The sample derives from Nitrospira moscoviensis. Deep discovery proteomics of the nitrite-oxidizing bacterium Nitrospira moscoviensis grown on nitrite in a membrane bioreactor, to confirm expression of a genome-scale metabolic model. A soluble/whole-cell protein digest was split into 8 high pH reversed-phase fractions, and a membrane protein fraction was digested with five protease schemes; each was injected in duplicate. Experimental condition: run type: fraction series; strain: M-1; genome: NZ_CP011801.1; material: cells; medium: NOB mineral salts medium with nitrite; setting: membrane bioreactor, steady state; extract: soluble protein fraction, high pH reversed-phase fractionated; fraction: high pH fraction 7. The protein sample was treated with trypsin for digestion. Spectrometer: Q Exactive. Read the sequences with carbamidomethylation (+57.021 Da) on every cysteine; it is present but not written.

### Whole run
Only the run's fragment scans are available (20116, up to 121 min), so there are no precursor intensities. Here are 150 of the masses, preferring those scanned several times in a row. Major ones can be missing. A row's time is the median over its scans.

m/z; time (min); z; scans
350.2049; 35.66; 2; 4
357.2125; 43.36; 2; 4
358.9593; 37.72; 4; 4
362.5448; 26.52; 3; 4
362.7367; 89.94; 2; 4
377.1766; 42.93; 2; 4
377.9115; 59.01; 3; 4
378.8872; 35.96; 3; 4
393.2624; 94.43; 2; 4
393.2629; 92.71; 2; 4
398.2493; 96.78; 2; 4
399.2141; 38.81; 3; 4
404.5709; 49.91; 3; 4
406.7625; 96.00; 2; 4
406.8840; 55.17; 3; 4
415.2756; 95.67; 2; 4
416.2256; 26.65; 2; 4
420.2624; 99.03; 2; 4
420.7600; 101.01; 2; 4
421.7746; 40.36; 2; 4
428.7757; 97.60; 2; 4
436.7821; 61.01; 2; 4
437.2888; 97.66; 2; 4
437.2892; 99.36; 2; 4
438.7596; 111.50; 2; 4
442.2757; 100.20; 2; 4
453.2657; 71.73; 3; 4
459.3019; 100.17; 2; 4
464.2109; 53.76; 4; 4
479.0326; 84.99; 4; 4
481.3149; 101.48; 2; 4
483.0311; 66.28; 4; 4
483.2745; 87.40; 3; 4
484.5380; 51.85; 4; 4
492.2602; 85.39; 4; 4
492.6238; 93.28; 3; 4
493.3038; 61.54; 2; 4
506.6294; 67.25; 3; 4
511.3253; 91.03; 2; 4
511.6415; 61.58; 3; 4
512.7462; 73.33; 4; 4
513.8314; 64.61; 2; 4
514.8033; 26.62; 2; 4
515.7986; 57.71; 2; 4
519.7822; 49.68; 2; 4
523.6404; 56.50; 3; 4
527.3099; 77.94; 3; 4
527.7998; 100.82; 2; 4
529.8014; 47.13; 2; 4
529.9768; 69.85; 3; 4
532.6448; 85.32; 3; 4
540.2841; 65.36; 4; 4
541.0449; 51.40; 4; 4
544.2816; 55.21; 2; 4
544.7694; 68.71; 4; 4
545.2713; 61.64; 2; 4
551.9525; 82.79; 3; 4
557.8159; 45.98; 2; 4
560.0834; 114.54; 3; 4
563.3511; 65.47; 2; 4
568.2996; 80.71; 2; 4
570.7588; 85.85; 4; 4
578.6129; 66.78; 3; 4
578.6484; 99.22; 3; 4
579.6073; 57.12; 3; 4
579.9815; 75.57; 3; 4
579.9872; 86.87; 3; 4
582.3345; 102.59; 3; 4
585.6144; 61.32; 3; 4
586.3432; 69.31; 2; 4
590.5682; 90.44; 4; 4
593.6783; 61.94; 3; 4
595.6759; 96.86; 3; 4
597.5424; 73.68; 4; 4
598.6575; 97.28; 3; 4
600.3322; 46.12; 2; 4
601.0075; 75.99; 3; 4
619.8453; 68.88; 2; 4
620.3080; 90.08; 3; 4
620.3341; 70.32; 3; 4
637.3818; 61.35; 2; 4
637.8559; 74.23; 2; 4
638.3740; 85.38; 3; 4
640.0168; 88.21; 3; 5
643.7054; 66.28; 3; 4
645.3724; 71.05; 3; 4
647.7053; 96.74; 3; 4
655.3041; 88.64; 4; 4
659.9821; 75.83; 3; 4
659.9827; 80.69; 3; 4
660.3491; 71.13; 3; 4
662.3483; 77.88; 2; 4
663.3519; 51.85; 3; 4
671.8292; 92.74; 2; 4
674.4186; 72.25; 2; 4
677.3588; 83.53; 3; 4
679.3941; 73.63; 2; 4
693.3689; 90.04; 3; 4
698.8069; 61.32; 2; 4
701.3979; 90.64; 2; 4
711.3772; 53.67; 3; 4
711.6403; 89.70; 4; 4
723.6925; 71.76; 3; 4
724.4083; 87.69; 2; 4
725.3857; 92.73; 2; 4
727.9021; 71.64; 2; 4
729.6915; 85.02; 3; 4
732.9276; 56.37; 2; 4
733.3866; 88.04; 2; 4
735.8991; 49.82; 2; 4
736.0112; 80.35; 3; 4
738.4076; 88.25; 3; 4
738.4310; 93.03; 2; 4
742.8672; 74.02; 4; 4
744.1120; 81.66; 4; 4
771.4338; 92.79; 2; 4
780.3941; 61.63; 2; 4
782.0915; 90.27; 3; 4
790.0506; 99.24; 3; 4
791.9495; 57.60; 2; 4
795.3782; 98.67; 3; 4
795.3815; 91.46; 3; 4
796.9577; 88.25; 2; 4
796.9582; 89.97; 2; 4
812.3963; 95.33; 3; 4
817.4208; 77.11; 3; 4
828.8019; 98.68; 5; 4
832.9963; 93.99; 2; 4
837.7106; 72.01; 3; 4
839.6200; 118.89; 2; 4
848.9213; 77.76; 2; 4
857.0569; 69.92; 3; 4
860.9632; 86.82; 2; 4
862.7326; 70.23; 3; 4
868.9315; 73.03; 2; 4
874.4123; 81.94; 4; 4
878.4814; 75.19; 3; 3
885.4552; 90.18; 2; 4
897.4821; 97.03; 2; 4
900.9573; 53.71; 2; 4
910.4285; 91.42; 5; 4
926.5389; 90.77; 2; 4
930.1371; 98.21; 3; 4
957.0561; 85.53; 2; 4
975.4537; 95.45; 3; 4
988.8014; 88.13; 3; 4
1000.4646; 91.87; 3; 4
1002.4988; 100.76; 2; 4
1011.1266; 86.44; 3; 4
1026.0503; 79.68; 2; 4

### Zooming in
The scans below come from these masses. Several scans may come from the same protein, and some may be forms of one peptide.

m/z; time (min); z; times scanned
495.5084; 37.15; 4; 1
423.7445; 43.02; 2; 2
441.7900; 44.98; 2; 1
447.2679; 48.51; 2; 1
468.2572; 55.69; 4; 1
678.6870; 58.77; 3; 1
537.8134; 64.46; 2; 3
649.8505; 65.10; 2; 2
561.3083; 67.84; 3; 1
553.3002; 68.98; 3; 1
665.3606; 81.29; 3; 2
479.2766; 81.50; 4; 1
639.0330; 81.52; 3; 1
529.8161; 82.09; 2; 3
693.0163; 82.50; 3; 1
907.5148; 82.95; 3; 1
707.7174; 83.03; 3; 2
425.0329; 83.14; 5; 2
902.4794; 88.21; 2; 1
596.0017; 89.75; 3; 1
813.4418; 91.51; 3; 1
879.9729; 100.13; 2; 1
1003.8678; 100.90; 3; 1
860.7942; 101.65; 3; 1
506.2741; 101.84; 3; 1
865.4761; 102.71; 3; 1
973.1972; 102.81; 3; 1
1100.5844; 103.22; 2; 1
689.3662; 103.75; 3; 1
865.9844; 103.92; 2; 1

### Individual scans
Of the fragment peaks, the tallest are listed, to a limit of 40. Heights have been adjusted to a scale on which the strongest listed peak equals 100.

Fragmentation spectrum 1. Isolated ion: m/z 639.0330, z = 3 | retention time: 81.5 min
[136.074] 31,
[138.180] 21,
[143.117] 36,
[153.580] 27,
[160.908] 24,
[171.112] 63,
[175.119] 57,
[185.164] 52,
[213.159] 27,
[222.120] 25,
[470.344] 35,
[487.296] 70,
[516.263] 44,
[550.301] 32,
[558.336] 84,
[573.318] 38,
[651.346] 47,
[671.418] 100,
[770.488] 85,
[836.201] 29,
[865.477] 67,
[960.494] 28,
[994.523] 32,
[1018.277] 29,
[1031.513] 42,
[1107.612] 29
Call: KLRDGQFDAIVLAAAGLR via the M+1 peak
Certainty: 90%
Other possibilities: none
Fragment assignments: 143.117: int GL-28, 171.112: int GL, 175.119: y1, 185.164: int IV-28, 213.159: int IV, 487.296: y5, 516.263: b9^2+, 558.336: y6, 671.418: y7, 770.488: y8, 960.494: b8, 1031.513: b9

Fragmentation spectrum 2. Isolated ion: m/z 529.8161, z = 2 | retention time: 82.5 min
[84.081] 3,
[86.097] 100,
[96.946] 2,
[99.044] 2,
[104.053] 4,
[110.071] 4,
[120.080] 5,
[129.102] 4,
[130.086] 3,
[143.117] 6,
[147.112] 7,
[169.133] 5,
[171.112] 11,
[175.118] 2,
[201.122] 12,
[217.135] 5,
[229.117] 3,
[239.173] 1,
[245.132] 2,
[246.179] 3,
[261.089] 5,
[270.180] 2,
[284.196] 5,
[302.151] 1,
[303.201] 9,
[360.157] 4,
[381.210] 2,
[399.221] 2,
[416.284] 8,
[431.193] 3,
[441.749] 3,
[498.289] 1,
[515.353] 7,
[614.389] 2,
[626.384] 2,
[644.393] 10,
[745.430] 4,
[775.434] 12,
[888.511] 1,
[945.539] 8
Call: LGLMEVLGVK
Certainty: 99%
Other possibilities: none
Fragment assignments: 84.081: K-17 immonium, 86.097: L/I immonium, 104.053: M immonium, 129.102: y1-18, 130.086: y1-17, 143.117: a2, 147.112: y1, 171.112: b2, 201.122: int EV-28, 217.135: int LM-28, 229.117: int EV, 245.132: int LM, 246.179: y2, 261.089: int ME, 270.180: int VLG, 284.196: b3, 302.151: int GLM, 303.201: y3, 360.157: int MEV, 399.221: int EVLG, 416.284: y4, 431.193: int GLME, 515.353: y5, 626.384: y6-18, 644.393: y6, 775.434: y7, 888.511: y8, 945.539: y9

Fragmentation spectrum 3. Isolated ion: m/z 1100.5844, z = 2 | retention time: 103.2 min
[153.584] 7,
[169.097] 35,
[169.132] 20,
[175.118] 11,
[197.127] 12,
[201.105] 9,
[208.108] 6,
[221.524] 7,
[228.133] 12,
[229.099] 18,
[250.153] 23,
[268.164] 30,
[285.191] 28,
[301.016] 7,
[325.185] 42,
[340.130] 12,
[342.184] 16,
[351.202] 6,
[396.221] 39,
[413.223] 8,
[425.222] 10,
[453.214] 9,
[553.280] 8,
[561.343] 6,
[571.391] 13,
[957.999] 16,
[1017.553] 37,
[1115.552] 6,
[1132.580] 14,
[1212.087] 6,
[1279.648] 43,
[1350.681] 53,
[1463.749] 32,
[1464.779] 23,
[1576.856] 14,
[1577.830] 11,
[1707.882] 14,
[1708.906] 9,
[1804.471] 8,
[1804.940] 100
Call: APVQPMLLAFDSETEALLVR
Certainty: 99%
Other possibilities: none
Fragment assignments: 169.097: b2, 169.132: int PV-28, 175.118: y1, 197.127: int PV, 201.105: int PM-28, 228.133: int VQ, 229.099: int PM, 250.153: b3-18, 268.164: b3, 325.185: int PVQ, 342.184: int PML, 396.221: b4, 553.280: int PVQPM, 571.391: y5, 957.999: y17-18^2+, 1017.553: y9, 1115.552: y10-17, 1132.580: y10, 1279.648: y11, 1350.681: y12, 1463.749: y13, 1576.856: y14, 1707.882: y15, 1804.940: y16

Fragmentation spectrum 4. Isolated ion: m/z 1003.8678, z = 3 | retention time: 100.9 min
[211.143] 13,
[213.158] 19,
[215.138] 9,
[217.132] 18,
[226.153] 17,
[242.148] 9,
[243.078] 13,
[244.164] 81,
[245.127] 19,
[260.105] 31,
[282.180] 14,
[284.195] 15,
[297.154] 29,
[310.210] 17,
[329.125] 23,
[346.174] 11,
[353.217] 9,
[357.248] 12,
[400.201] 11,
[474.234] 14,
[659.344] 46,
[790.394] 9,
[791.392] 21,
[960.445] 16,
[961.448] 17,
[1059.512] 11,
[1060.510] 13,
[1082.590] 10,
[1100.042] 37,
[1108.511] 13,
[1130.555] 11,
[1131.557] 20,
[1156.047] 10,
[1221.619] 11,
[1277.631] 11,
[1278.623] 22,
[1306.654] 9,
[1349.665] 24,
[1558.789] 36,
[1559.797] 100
Call: MQPFTQLTGLVAPLDRVNVDTDQIIPK
Certainty: 60%
Other possibilities: something unlisted 40%
Fragment assignments: 226.153: y2-18, 243.078: b2-17, 244.164: y2, 260.105: b2, 357.248: y3, 1082.590: y20^2+

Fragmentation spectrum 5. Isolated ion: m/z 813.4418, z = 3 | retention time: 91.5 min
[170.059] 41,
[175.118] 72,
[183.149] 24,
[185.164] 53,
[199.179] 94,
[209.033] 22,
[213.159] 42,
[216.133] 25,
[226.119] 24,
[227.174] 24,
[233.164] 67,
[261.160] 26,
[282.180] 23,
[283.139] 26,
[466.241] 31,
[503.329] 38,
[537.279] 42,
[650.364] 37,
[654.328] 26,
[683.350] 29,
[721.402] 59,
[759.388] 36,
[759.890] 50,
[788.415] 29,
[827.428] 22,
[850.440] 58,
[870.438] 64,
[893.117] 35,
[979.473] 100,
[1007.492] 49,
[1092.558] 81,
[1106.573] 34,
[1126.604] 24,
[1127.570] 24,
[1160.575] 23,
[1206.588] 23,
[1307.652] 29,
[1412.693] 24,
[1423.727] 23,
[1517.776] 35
Call: ILGDKFNLLDSKLEEALAYQR via the M+2 peak
Certainty: 99%
Other possibilities: none
Fragment assignments: 175.118: y1, 199.179: a2, 216.133: int SK, 227.174: b2, 466.241: y3, 537.279: y4, 650.364: y5, 721.402: y6, 759.388: y13-18^2+, 759.890: y13-17^2+, 788.415: b7, 850.440: y7, 979.473: y8, 1092.558: y9, 1517.776: y13-18

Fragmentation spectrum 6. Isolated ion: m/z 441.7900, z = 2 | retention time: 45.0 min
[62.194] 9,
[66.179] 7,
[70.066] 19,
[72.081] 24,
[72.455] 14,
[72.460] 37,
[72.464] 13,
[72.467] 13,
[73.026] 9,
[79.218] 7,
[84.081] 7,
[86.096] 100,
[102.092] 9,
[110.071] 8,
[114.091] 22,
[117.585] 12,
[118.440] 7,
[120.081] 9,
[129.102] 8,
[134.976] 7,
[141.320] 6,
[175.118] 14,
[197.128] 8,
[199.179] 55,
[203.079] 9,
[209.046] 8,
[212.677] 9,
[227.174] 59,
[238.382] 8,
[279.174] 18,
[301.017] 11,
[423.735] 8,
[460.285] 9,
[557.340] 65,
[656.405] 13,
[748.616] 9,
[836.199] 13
Call: ILVPSVVR
Certainty: 99%
Other possibilities: none
Fragment assignments: 70.066: P immonium, 72.081: V immonium, 86.096: L/I immonium, 175.118: y1, 197.128: int VP, 199.179: a2, 227.174: b2, 279.174: y5^2+, 460.285: y4, 557.340: y5, 656.405: y6

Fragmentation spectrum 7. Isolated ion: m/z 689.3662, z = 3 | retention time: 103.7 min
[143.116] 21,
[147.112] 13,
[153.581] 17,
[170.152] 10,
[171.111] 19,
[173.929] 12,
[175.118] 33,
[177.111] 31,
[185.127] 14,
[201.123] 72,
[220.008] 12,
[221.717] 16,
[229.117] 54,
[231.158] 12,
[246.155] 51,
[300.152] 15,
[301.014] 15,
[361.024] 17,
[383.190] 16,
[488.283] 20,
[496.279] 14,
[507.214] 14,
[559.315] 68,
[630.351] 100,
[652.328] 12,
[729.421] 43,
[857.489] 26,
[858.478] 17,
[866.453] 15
Call: DLATLKQFYEGAVAALEAR
Certainty: 99%
Other possibilities: none
Fragment assignments: 143.116: int AV-28, 171.111: int AV, 175.118: y1, 185.127: int LA, 201.123: a2, 229.117: b2, 246.155: y2, 300.152: b3, 383.190: b4-18, 488.283: y4, 559.315: y5, 630.351: y6, 729.421: y7

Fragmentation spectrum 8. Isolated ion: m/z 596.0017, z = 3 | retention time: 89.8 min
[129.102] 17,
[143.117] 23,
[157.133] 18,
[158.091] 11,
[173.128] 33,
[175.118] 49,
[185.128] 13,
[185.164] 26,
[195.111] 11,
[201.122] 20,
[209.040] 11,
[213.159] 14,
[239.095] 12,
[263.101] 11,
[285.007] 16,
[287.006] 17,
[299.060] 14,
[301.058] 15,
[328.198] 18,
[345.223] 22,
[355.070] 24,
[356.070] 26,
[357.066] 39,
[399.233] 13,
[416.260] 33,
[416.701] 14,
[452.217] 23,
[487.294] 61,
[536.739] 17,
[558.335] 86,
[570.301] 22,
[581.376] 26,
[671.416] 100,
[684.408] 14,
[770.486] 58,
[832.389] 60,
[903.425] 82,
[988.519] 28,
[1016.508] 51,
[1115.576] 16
Call: LRDGQFDAIVLAAAGLR
Certainty: 99%
Other possibilities: none
Fragment assignments: 157.133: int AI-28, 158.091: y1-17, 175.118: y1, 185.128: int AI, 185.164: int IV-28, 213.159: int IV, 263.101: int FD, 328.198: y3-17, 345.223: y3, 399.233: y4-17, 416.260: y4, 416.701: b7^2+, 452.217: b8^2+, 487.294: y5, 558.335: y6, 570.301: b5, 671.416: y7, 770.486: y8, 832.389: b7, 903.425: b8, 988.519: a9, 1016.508: b9, 1115.576: b10

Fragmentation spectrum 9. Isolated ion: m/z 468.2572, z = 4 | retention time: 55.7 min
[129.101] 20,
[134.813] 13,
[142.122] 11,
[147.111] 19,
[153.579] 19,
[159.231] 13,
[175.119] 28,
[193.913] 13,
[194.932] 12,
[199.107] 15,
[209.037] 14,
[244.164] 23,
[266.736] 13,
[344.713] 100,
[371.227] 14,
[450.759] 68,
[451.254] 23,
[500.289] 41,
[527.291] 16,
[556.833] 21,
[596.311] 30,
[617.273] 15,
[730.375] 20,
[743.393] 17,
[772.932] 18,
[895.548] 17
Call: LREAGCAIVPDFRPLR
Certainty: 90%
Other possibilities: none
Fragment assignments: 175.119: y1, 344.713: y5^2+, 450.759: y7^2+, 500.289: y8^2+, 527.291: b5, 556.833: y9^2+, 743.393: b13^2+

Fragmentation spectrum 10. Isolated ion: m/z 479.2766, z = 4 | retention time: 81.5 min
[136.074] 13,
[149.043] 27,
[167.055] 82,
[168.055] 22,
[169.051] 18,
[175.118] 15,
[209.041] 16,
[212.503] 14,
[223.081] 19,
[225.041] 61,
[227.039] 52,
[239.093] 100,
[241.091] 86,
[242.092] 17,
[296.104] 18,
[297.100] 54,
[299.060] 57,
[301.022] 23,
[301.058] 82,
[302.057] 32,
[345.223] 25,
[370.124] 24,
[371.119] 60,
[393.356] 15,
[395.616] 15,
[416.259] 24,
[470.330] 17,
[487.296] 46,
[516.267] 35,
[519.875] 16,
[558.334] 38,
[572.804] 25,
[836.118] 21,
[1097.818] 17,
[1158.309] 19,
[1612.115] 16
Relative to scan 8, this peptide measures about 128.09 Da heavier. Recurring here: that scan's y1, y3, y4, y5 and y6. Shifted by that mass, divided by the ion's charge: that scan's b8^2+ to 516.267 (b9^2+ here).
Call: KLRDGQFDAIVLAAAGLR
Certainty: 90%
Other possibilities: none
Fragment assignments: 175.118: y1, 345.223: y3, 416.259: y4, 487.296: y5, 516.267: b9^2+, 558.334: y6, 572.804: b10^2+

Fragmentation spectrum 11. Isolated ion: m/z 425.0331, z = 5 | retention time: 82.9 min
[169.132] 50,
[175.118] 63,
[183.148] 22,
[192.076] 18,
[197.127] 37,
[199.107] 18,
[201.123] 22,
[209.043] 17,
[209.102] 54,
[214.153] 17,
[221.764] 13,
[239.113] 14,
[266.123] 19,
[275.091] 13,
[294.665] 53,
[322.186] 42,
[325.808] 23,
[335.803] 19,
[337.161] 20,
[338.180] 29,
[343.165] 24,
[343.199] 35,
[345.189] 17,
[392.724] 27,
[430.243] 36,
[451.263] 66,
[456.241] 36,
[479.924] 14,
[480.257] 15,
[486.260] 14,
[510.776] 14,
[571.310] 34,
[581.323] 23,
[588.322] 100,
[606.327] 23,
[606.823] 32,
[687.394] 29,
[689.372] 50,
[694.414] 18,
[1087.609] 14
Call: KVDLDLAHQIEGLTHLYR
Certainty: 99%
Other possibilities: none
Fragment assignments: 175.118: y1, 209.102: int AH, 239.113: int TH, 266.123: int HQ, 294.665: y4^2+, 322.186: int LAH, 337.161: int AHQ, 338.180: y2, 343.199: b3, 345.189: y5^2+, 392.724: y6-18^2+, 430.243: y7^2+, 451.263: y3, 456.241: y11^3+, 479.924: y12^3+, 480.257: y12^3+ isotope, 510.776: b9^2+, 571.310: b5, 588.322: y4, 606.327: y10-18^2+, 606.823: y10-17^2+, 689.372: y5

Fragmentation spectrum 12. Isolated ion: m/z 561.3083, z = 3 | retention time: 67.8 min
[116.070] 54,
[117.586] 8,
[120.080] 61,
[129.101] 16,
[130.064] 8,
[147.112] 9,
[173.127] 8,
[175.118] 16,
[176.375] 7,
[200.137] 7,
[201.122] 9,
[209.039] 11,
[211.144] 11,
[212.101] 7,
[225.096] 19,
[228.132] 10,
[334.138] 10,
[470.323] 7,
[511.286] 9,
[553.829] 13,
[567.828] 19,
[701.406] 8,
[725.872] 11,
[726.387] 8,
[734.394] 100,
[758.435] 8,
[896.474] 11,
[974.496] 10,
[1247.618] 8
Call: RRKPEAPWLFADVP
Certainty: 90%
Other possibilities: none
Fragment assignments: 116.070: y1, 120.080: F immonium, 334.138: int FAD, 511.286: b8^2+, 567.828: b9^2+, 725.872: b12-17^2+, 734.394: b12^2+

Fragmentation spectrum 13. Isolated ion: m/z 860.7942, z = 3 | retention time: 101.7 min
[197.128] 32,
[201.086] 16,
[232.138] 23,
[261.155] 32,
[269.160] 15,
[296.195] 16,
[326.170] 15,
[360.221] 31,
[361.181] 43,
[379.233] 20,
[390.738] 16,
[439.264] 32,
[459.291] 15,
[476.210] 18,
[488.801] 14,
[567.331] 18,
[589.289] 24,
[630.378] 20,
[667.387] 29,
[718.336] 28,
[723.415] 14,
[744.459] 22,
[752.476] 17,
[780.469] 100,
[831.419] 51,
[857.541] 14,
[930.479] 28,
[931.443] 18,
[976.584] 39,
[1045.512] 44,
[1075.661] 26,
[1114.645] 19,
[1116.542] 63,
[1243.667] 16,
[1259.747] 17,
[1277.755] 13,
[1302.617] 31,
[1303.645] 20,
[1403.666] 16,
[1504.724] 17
Call: RGVPVSALPVVTTWADVIELDEGR via the M+1 peak
Certainty: 99%
Other possibilities: none
Fragment assignments: 197.128: int VP, 232.138: y2, 296.195: int VPV, 361.181: y3, 390.738: b8^2+, 439.264: b9^2+, 476.210: y4, 488.801: b10^2+, 589.289: y5, 630.378: b13-18^2+, 667.387: b7, 718.336: y6, 723.415: b14-18^2+, 752.476: a8, 780.469: b8, 831.419: y7, 930.479: y8, 976.584: b10, 1045.512: y9, 1075.661: b11, 1116.542: y10, 1259.747: b13-18, 1277.755: b13, 1302.617: y11, 1403.666: y12, 1504.724: y13

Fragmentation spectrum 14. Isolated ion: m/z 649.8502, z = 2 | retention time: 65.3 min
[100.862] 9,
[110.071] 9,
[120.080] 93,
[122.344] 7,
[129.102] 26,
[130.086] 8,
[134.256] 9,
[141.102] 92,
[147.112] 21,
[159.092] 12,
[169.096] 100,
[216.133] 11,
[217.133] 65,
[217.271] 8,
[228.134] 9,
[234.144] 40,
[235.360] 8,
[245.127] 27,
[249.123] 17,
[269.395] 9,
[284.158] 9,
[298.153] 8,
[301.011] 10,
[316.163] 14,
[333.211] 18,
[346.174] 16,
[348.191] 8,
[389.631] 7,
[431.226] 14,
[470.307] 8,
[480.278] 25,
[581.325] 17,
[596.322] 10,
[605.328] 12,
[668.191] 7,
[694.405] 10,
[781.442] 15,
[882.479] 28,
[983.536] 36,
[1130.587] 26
Call: APFTTSLTFVSK
Certainty: 99%
Other possibilities: none
Fragment assignments: 120.080: F immonium, 129.102: y1-18, 130.086: y1-17, 141.102: a2, 147.112: y1, 169.096: b2, 216.133: y2-18, 217.133: int PF-28, 234.144: y2, 245.127: int PF, 249.123: int FT, 298.153: b3-18, 316.163: b3, 333.211: y3, 346.174: int PFT, 348.191: int TFV, 480.278: y4, 581.325: y5, 605.328: y11-18^2+, 694.405: y6, 781.442: y7, 882.479: y8, 983.536: y9

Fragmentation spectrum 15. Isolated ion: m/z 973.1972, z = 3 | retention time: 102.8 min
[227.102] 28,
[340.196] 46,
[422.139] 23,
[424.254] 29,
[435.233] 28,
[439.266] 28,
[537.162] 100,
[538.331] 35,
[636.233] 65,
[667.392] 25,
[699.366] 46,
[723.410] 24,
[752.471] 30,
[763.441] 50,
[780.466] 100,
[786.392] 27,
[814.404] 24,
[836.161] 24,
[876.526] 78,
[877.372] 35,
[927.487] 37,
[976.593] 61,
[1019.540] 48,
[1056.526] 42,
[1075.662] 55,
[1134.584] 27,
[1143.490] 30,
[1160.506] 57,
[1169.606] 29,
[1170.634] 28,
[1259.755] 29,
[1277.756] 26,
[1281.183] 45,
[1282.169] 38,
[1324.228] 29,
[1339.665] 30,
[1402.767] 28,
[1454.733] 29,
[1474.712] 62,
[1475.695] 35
Call: RGVPVSALPVVTTWADVIELDEGRLQP
Certainty: 99%
Other possibilities: none
Fragment assignments: 227.102: y2-17, 439.266: b9^2+, 538.331: b11^2+, 667.392: b7, 699.366: y6, 723.410: b14-18^2+, 752.471: a8, 763.441: b8-17, 780.466: b8, 814.404: y7, 927.487: y8, 976.593: b10, 1056.526: y9, 1075.662: b11, 1169.606: y10, 1259.755: b13-18, 1277.756: b13, 1281.183: b24^2+, 1454.733: y13

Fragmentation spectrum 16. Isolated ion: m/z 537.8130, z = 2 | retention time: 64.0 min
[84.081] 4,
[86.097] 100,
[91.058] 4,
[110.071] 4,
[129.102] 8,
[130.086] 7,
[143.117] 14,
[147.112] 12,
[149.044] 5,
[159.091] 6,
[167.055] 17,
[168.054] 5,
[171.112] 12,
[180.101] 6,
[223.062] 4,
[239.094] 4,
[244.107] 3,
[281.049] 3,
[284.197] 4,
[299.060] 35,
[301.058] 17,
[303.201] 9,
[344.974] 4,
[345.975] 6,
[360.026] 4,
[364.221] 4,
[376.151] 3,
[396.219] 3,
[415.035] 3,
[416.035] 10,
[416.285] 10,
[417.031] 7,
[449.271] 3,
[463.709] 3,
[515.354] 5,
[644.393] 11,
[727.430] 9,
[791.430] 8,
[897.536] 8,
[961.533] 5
Relative to scan 2, the neutral mass is about 15.99 Da heavier. The peaks in common include that scan's b2, b3, y1, y3, y4, y5 and y6. Moved by the same mass: that scan's y7 to 791.430, y9 to 961.533.
Call: LGLM[Oxidation]EVLGVK
Certainty: 99%
Other possibilities: none
Fragment assignments: 84.081: K-17 immonium, 86.097: L/I immonium, 129.102: y1-18, 130.086: y1-17, 143.117: a2, 147.112: y1, 171.112: b2, 284.197: b3, 303.201: y3, 364.221: y7-64^2+, 376.151: int M[Oxidation]EV, 396.219: y7^2+, 416.285: y4, 515.354: y5, 644.393: y6, 727.430: y7-64, 791.430: y7, 897.536: y9-64, 961.533: y9

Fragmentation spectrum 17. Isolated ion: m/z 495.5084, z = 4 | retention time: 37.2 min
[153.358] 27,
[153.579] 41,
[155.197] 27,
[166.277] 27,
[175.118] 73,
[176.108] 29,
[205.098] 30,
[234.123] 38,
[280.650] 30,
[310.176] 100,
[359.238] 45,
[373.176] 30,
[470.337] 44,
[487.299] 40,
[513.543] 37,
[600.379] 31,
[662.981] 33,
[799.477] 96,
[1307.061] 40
Call: LNFSHGTQASHGAAIQAIR
Certainty: 90%
Other possibilities: none
Fragment assignments: 175.118: y1, 359.238: y3, 487.299: y4, 600.379: y5, 799.477: y8

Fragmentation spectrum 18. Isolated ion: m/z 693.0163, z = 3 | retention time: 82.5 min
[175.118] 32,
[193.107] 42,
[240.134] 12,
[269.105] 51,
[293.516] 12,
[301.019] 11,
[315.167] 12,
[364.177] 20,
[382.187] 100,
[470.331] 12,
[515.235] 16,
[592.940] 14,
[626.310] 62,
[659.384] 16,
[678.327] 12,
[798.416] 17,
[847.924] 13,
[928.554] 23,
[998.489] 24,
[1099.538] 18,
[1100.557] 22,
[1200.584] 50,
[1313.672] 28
Call: HMIPFHLTTAEFFETVR via the M+1 peak
Certainty: 99%
Other possibilities: none
Fragment assignments: 175.118: y1, 269.105: b2, 364.177: b3-18, 382.187: b3, 626.310: b5, 798.416: y6, 847.924: y14^2+, 998.489: y8, 1099.538: y9, 1200.584: y10, 1313.672: y11

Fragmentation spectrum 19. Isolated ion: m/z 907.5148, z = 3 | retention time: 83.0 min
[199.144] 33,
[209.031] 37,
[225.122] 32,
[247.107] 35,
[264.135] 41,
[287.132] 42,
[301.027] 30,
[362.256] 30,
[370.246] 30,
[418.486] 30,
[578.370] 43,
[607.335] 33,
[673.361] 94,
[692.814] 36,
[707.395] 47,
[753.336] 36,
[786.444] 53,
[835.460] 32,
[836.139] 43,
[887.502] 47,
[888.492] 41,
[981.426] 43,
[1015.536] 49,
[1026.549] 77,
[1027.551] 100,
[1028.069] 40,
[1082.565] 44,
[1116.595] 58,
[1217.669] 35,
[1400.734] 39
Call: VVVGSILPPKGVVEQTTQTIIQEQR via the M+1 peak
Certainty: 90%
Other possibilities: none
Fragment assignments: 199.144: b2, 673.361: y5, 786.444: y6, 887.502: y7, 1015.536: y8, 1026.549: y18^2+, 1116.595: y9

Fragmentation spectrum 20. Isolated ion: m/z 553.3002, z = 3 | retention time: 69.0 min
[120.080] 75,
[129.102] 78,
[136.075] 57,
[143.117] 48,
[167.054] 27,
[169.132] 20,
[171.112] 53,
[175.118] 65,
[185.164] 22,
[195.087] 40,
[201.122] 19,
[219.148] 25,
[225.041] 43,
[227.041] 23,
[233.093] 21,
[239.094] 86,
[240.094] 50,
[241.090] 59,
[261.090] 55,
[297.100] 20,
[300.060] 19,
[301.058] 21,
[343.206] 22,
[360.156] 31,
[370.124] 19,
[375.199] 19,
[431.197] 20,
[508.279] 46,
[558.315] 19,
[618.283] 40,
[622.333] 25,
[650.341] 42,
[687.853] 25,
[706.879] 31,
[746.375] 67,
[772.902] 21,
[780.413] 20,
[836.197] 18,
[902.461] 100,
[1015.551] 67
Against scan 2, this peptide measures about 599.26 Da heavier. Recurring here: that scan's b2. Moved by the same mass: scan 2's y1 to 746.375 (y6 here), y3 to 902.461 (y8 here), y4 to 1015.551 (y9 here).
Call: LGLMEVLGVKNEAER
Certainty: 99%
Other possibilities: none
Fragment assignments: 143.117: a2, 171.112: b2, 175.118: y1, 360.156: int MEV, 375.199: y3, 431.197: int GLME, 508.279: y9^2+, 618.283: y5, 622.333: y11^2+, 687.853: y12^2+, 746.375: y6, 772.902: y14^2+, 902.461: y8, 1015.551: y9

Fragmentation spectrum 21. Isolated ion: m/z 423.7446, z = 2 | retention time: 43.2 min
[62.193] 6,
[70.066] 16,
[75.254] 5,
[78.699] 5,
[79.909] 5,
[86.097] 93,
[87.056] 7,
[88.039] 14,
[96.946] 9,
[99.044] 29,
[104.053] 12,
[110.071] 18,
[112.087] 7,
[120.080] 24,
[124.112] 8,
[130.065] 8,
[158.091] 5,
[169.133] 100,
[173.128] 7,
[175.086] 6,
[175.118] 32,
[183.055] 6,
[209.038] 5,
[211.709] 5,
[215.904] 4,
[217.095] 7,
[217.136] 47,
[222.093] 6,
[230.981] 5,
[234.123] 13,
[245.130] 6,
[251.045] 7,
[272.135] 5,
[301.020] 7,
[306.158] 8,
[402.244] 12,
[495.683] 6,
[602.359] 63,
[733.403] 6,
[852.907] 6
Call: LMSILNR
Certainty: 95%
Other possibilities: none
Fragment assignments: 86.097: L/I immonium, 87.056: N immonium, 104.053: M immonium, 112.087: R-17 immonium, 158.091: y1-17, 175.118: y1, 217.136: a2, 245.130: b2, 272.135: y2-17, 402.244: y3, 602.359: y5, 733.403: y6

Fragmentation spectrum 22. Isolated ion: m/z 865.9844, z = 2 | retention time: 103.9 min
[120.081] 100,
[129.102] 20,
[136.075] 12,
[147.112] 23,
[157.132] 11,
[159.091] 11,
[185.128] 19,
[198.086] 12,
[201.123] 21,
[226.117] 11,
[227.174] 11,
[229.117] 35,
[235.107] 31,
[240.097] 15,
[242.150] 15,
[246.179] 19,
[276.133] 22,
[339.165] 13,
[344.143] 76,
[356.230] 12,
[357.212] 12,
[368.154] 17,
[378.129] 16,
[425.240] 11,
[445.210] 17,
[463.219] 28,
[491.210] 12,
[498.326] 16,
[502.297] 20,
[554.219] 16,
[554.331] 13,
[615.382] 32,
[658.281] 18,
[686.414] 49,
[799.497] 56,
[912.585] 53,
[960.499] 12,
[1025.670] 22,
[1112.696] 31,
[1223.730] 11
Call: LDDFQSLILALQQVK
Certainty: 99%
Other possibilities: none
Fragment assignments: 120.081: F immonium, 129.102: y1-18, 147.112: y1, 157.132: int LA-28, 185.128: int LA, 201.123: a2, 227.174: int LI, 229.117: b2, 242.150: int LQ, 246.179: y2, 276.133: int FQ, 344.143: b3, 356.230: y3-18, 357.212: y3-17, 378.129: int DDF, 463.219: a4, 491.210: b4, 502.297: y4, 615.382: y5, 686.414: y6, 799.497: y7, 912.585: y8, 1025.670: y9, 1112.696: y10, 1223.730: y11-17

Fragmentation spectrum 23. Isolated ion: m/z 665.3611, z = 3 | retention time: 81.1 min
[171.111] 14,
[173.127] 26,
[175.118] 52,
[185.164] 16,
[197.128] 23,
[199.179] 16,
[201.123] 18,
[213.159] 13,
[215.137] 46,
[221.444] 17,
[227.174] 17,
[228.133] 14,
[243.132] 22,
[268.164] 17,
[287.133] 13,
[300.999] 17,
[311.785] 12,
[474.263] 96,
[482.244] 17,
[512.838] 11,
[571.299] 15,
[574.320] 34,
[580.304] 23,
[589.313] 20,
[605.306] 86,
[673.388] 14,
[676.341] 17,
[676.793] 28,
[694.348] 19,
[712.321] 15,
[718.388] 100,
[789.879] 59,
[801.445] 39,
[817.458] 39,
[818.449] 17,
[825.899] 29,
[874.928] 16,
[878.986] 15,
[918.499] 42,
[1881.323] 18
Call: EIVQHSPTALTVIMGLER
Certainty: 99%
Other possibilities: none
Fragment assignments: 171.111: int GL, 173.127: int TV-28, 175.118: y1, 185.164: int IV-28, 201.123: int TV, 213.159: int IV, 215.137: a2, 228.133: int VQ, 243.132: b2, 287.133: y2-17, 474.263: y4, 482.244: b9^2+, 580.304: b11-18^2+, 589.313: b11^2+, 605.306: y5, 676.341: b6-18, 694.348: b6, 718.388: y6, 817.458: y7, 918.499: y8

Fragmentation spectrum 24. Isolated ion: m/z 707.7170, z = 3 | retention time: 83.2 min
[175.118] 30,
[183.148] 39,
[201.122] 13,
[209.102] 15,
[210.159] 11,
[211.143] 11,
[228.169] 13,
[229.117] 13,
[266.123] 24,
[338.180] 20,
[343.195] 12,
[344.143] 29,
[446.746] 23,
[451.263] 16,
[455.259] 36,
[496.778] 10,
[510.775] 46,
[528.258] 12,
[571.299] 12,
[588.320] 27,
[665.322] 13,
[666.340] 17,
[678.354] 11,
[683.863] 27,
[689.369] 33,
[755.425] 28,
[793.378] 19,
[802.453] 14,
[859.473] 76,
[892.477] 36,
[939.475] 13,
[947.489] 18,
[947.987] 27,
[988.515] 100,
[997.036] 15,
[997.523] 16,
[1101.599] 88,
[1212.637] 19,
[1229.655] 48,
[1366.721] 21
Same neutral mass as scan 11, at another charge and at about the same time. Shared peaks include that scan's b3, b5, b9^2+, y1, y2, y3, y4 and y5.
Call: KVDLDLAHQIEGLTHLYR
Certainty: 99%
Other possibilities: none
Fragment assignments: 175.118: y1, 201.122: int DL-28, 209.102: int AH, 210.159: b2-18, 211.143: b2-17, 228.169: b2, 229.117: int DL, 266.123: int HQ, 338.180: y2, 343.195: b3, 344.143: int DLD, 446.746: b8^2+, 451.263: y3, 510.775: b9^2+, 571.299: b5, 588.320: y4, 683.863: y11^2+, 689.369: y5, 755.425: b7, 802.453: y6, 859.473: y7, 892.477: b8, 947.489: y16^2+, 947.987: y16^2+ isotope, 988.515: y8, 1101.599: y9, 1212.637: y10-17, 1229.655: y10, 1366.721: y11

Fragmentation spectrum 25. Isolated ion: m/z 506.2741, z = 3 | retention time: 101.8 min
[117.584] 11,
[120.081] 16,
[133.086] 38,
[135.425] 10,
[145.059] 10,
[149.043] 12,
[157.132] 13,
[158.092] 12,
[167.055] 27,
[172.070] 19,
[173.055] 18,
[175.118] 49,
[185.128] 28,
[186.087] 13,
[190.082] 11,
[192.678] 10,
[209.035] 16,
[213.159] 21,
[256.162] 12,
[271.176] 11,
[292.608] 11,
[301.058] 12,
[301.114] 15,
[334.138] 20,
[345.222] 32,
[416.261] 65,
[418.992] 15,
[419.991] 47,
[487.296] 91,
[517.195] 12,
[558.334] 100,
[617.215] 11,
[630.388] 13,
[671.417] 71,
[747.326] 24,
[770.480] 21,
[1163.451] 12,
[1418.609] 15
Relative to scan 8, the neutral mass is about 269.18 Da lighter. Shared peaks include that scan's y1, y3, y4, y5, y6, y7 and y8. Shifted by that mass: scan 8's b5 to 301.114 (b3 here), b9 to 747.326 (b7 here).
Call: DGQFDAIVLAAAGLR
Certainty: 99%
Other possibilities: none
Fragment assignments: 120.081: F immonium, 145.059: a2, 157.132: int AI-28, 158.092: y1-17, 173.055: b2, 175.118: y1, 185.128: int AI, 186.087: int GQ, 213.159: int IV, 256.162: int LAA, 271.176: y2-17, 301.114: b3, 334.138: int FDA, 345.222: y3, 416.261: y4, 487.296: y5, 558.334: y6, 617.215: b6-17, 671.417: y7, 747.326: b7, 770.480: y8

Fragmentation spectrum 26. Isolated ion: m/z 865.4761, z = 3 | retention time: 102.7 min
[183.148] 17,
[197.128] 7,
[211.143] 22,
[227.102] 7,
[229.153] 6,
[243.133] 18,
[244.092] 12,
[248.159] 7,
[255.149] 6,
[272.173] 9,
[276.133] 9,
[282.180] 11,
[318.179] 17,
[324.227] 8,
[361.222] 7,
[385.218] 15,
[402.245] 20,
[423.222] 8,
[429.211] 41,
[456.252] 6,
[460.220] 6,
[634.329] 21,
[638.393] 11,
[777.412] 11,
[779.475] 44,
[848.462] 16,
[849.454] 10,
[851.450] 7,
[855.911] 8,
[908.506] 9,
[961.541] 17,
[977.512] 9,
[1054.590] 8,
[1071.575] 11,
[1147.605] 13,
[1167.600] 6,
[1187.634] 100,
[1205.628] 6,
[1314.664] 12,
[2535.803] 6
Call: IGFAPLLEGGVLLNEYEPALLHTK
Certainty: 90%
Other possibilities: none
Fragment assignments: 244.092: int EGG, 248.159: y2, 276.133: int GFA, 282.180: int APL, 318.179: b3, 324.227: int PLL, 385.218: y3, 779.475: y7, 908.506: y8, 1054.590: b11, 1071.575: y9, 1314.664: y11

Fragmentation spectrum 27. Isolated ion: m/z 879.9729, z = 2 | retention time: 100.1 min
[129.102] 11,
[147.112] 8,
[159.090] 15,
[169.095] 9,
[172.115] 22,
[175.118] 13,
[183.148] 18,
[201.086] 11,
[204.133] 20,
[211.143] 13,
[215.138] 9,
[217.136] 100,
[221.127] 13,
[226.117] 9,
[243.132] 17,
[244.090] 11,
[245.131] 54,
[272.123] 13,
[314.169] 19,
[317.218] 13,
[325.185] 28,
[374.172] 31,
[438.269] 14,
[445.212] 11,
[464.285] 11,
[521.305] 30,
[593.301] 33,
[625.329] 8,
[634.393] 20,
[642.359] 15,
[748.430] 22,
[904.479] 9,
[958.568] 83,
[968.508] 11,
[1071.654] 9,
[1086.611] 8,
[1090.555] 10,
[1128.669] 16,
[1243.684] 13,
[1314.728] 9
Call: MLEAADGLPINLGFLGK
Certainty: 99%
Other possibilities: none
Fragment assignments: 129.102: y1-18, 147.112: y1, 183.148: int LP-28, 201.086: int EA, 204.133: y2, 211.143: int LP, 215.138: int LE-28, 217.136: a2, 243.132: int LE, 244.090: int ADG, 245.131: b2, 272.123: int EAA, 314.169: int LEA, 317.218: y3, 325.185: int PIN, 374.172: b3, 438.269: int LPIN, 445.212: b4, 464.285: y4, 521.305: y5, 634.393: y6, 642.359: int PINLGF, 748.430: y7, 958.568: y9, 1071.654: y10, 1128.669: y11, 1243.684: y12, 1314.728: y13

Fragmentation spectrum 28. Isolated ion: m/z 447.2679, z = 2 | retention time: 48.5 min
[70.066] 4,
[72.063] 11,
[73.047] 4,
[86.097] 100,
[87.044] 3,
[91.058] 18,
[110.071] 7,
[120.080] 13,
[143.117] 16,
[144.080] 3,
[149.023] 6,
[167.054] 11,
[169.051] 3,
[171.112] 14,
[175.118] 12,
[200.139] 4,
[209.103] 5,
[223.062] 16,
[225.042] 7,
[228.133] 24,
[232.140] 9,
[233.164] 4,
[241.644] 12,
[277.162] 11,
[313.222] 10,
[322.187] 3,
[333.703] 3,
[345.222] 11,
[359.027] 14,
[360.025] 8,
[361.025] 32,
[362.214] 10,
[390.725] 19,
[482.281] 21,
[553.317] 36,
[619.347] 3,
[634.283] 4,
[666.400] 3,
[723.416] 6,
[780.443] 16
Call: LGGIAHLGR
Certainty: 99%
Other possibilities: none
Fragment assignments: 86.097: L/I immonium, 110.071: H immonium, 143.117: a2, 171.112: b2, 175.118: y1, 200.139: a3, 209.103: int AH, 228.133: b3, 232.140: y2, 241.644: y4^2+, 277.162: y5^2+, 322.187: int IAH, 333.703: y6^2+, 345.222: y3, 362.214: y7^2+, 390.725: y8^2+, 482.281: y4, 553.317: y5, 666.400: y6, 723.416: y7, 780.443: y8

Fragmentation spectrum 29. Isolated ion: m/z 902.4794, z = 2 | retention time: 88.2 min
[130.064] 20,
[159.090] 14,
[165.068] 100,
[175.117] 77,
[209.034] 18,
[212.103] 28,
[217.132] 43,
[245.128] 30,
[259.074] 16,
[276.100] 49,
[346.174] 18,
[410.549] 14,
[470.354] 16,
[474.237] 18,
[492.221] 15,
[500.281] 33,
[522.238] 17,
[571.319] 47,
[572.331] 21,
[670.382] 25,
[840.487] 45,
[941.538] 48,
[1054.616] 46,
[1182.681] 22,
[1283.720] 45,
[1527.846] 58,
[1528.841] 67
Call: M[Oxidation]QPFTQLTGLVAPLDR via the M+1 peak
Certainty: 99%
Other possibilities: none
Fragment assignments: 175.117: y1, 212.103: b2-64, 217.132: int PF-28, 245.128: int PF, 259.074: b2-17, 276.100: b2, 346.174: int PFT, 500.281: y4, 571.319: y5, 670.382: y6, 840.487: y8, 941.538: y9, 1054.616: y10, 1182.681: y11, 1283.720: y12, 1527.846: y14, 1528.841: y14 isotope

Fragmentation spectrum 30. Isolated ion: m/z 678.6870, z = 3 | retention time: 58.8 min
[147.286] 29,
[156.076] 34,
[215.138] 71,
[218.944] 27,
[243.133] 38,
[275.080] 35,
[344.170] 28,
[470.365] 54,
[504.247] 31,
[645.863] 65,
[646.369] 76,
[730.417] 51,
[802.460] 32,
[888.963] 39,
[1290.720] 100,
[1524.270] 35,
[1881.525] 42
Call: LEGGCQVPIAAHAILSGQGR
Certainty: 60%
Other possibilities: something unlisted 40%
Fragment assignments: 215.138: a2, 243.133: b2, 275.080: int GGC, 504.247: y5, 645.863: y13^2+, 646.369: y13^2+ isotope, 730.417: y7, 1290.720: y13

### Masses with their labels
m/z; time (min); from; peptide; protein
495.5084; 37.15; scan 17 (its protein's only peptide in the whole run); LNFSHGTQASHGAAIQAIR; pyk (rests on one peptide)
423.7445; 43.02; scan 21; LMSILNR; HigA2-like helix-turn-helix domain-containing protein (A0A0K2GB38)
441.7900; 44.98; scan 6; ILVPSVVR; cls
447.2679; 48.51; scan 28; LGGIAHLGR; DUF5069 domain-containing protein (A0A0K2GGM7)
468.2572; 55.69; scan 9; LREAGCAIVPDFRPLR; cls
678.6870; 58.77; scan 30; LEGGCQVPIAAHAILSGQGR (uncertain); hemC, if the peptide is right
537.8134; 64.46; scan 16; LGLM[Oxidation]EVLGVK; DUF3209 domain-containing protein (A0A0K2GAP3)
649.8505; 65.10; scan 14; APFTTSLTFVSK; ureC
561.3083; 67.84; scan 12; RRKPEAPWLFADVP; leuD
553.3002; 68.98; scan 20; LGLMEVLGVKNEAER; DUF3209 domain-containing protein (A0A0K2GAP3)
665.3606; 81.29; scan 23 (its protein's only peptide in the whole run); EIVQHSPTALTVIMGLER; Band 7 domain-containing protein (A0A0K2G9F0) (rests on one peptide)
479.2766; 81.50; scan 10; KLRDGQFDAIVLAAAGLR; hemC
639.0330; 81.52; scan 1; KLRDGQFDAIVLAAAGLR via the M+1 peak; hemC
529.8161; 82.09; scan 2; LGLMEVLGVK; DUF3209 domain-containing protein (A0A0K2GAP3)
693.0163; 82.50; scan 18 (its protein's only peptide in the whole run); HMIPFHLTTAEFFETVR via the M+1 peak; speE (rests on one peptide)
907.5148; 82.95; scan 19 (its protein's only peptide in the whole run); VVVGSILPPKGVVEQTTQTIIQEQR via the M+1 peak; Band 7 domain-containing protein (A0A0K2G9F0) (rests on one peptide)
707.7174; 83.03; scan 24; KVDLDLAHQIEGLTHLYR; DUF3209 domain-containing protein (A0A0K2GAP3)
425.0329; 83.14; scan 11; KVDLDLAHQIEGLTHLYR; DUF3209 domain-containing protein (A0A0K2GAP3)
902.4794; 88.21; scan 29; M[Oxidation]QPFTQLTGLVAPLDR via the M+1 peak; leuD
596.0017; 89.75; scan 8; LRDGQFDAIVLAAAGLR; hemC
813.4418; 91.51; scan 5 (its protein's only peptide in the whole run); ILGDKFNLLDSKLEEALAYQR via the M+2 peak; gspE (rests on one peptide)
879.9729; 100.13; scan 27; MLEAADGLPINLGFLGK; ureC
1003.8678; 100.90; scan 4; MQPFTQLTGLVAPLDRVNVDTDQIIPK (uncertain); leuD, if the peptide is right
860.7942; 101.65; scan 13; RGVPVSALPVVTTWADVIELDEGR via the M+1 peak; DUF5069 domain-containing protein (A0A0K2GGM7)
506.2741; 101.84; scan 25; DGQFDAIVLAAAGLR; hemC
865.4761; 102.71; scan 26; IGFAPLLEGGVLLNEYEPALLHTK; cls
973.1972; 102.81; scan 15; RGVPVSALPVVTTWADVIELDEGRLQP; DUF5069 domain-containing protein (A0A0K2GGM7)
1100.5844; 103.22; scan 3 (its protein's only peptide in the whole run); APVQPMLLAFDSETEALLVR; Uncharacterized protein (A0A0K2GBY4) (rests on one peptide)
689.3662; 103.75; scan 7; DLATLKQFYEGAVAALEAR; DUF3209 domain-containing protein (A0A0K2GAP3)
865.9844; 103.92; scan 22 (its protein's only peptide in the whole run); LDDFQSLILALQQVK; cld1 (rests on one peptide)

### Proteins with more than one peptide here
- Scans 1, 8, 10 and 25: 3 peptides of Porphobilinogen deaminase (hemC, A0A0K2GB73). These scans cover residues 163-180 of its 315 residues. Scan 30 may belong here too.
- Scans 2, 7, 11, 16, 20 and 24: 4 peptides of DUF3209 domain-containing protein (NITMOv2_1591, A0A0K2GAP3). These scans cover residues 11-25, 50-68 and 91-108 of its 124 residues.
- Scans 6, 9 and 26: 3 peptides of Phospholipase D Active site motif family protein (cls, A0A0K2GBV4). These scans cover residues 144-159, 312-319 and 333-356 of its 436 residues.
- Scans 12 and 29: 2 peptides of 3-isopropylmalate dehydratase small subunit (leuD, A0A0K2GJQ3). These scans cover residues 1-16 and 192-205 of its 205 residues. Scan 4 may belong here too.
- Scans 13, 15 and 28: 3 peptides of DUF5069 domain-containing protein (NITMOv2_3723, A0A0K2GGM7). These scans cover residues 13-21 and 120-146 of its 146 residues.
- Scans 14 and 27: 2 peptides of Urease subunit alpha (ureC, A0A0K2G9Q9). These scans cover residues 183-199 and 491-502 of its 575 residues.
- Scans 19 and 23: 2 peptides of Band 7 domain-containing protein (NITMOv2_1147, A0A0K2G9F0). These scans cover residues 175-199 and 249-266 of its 278 residues.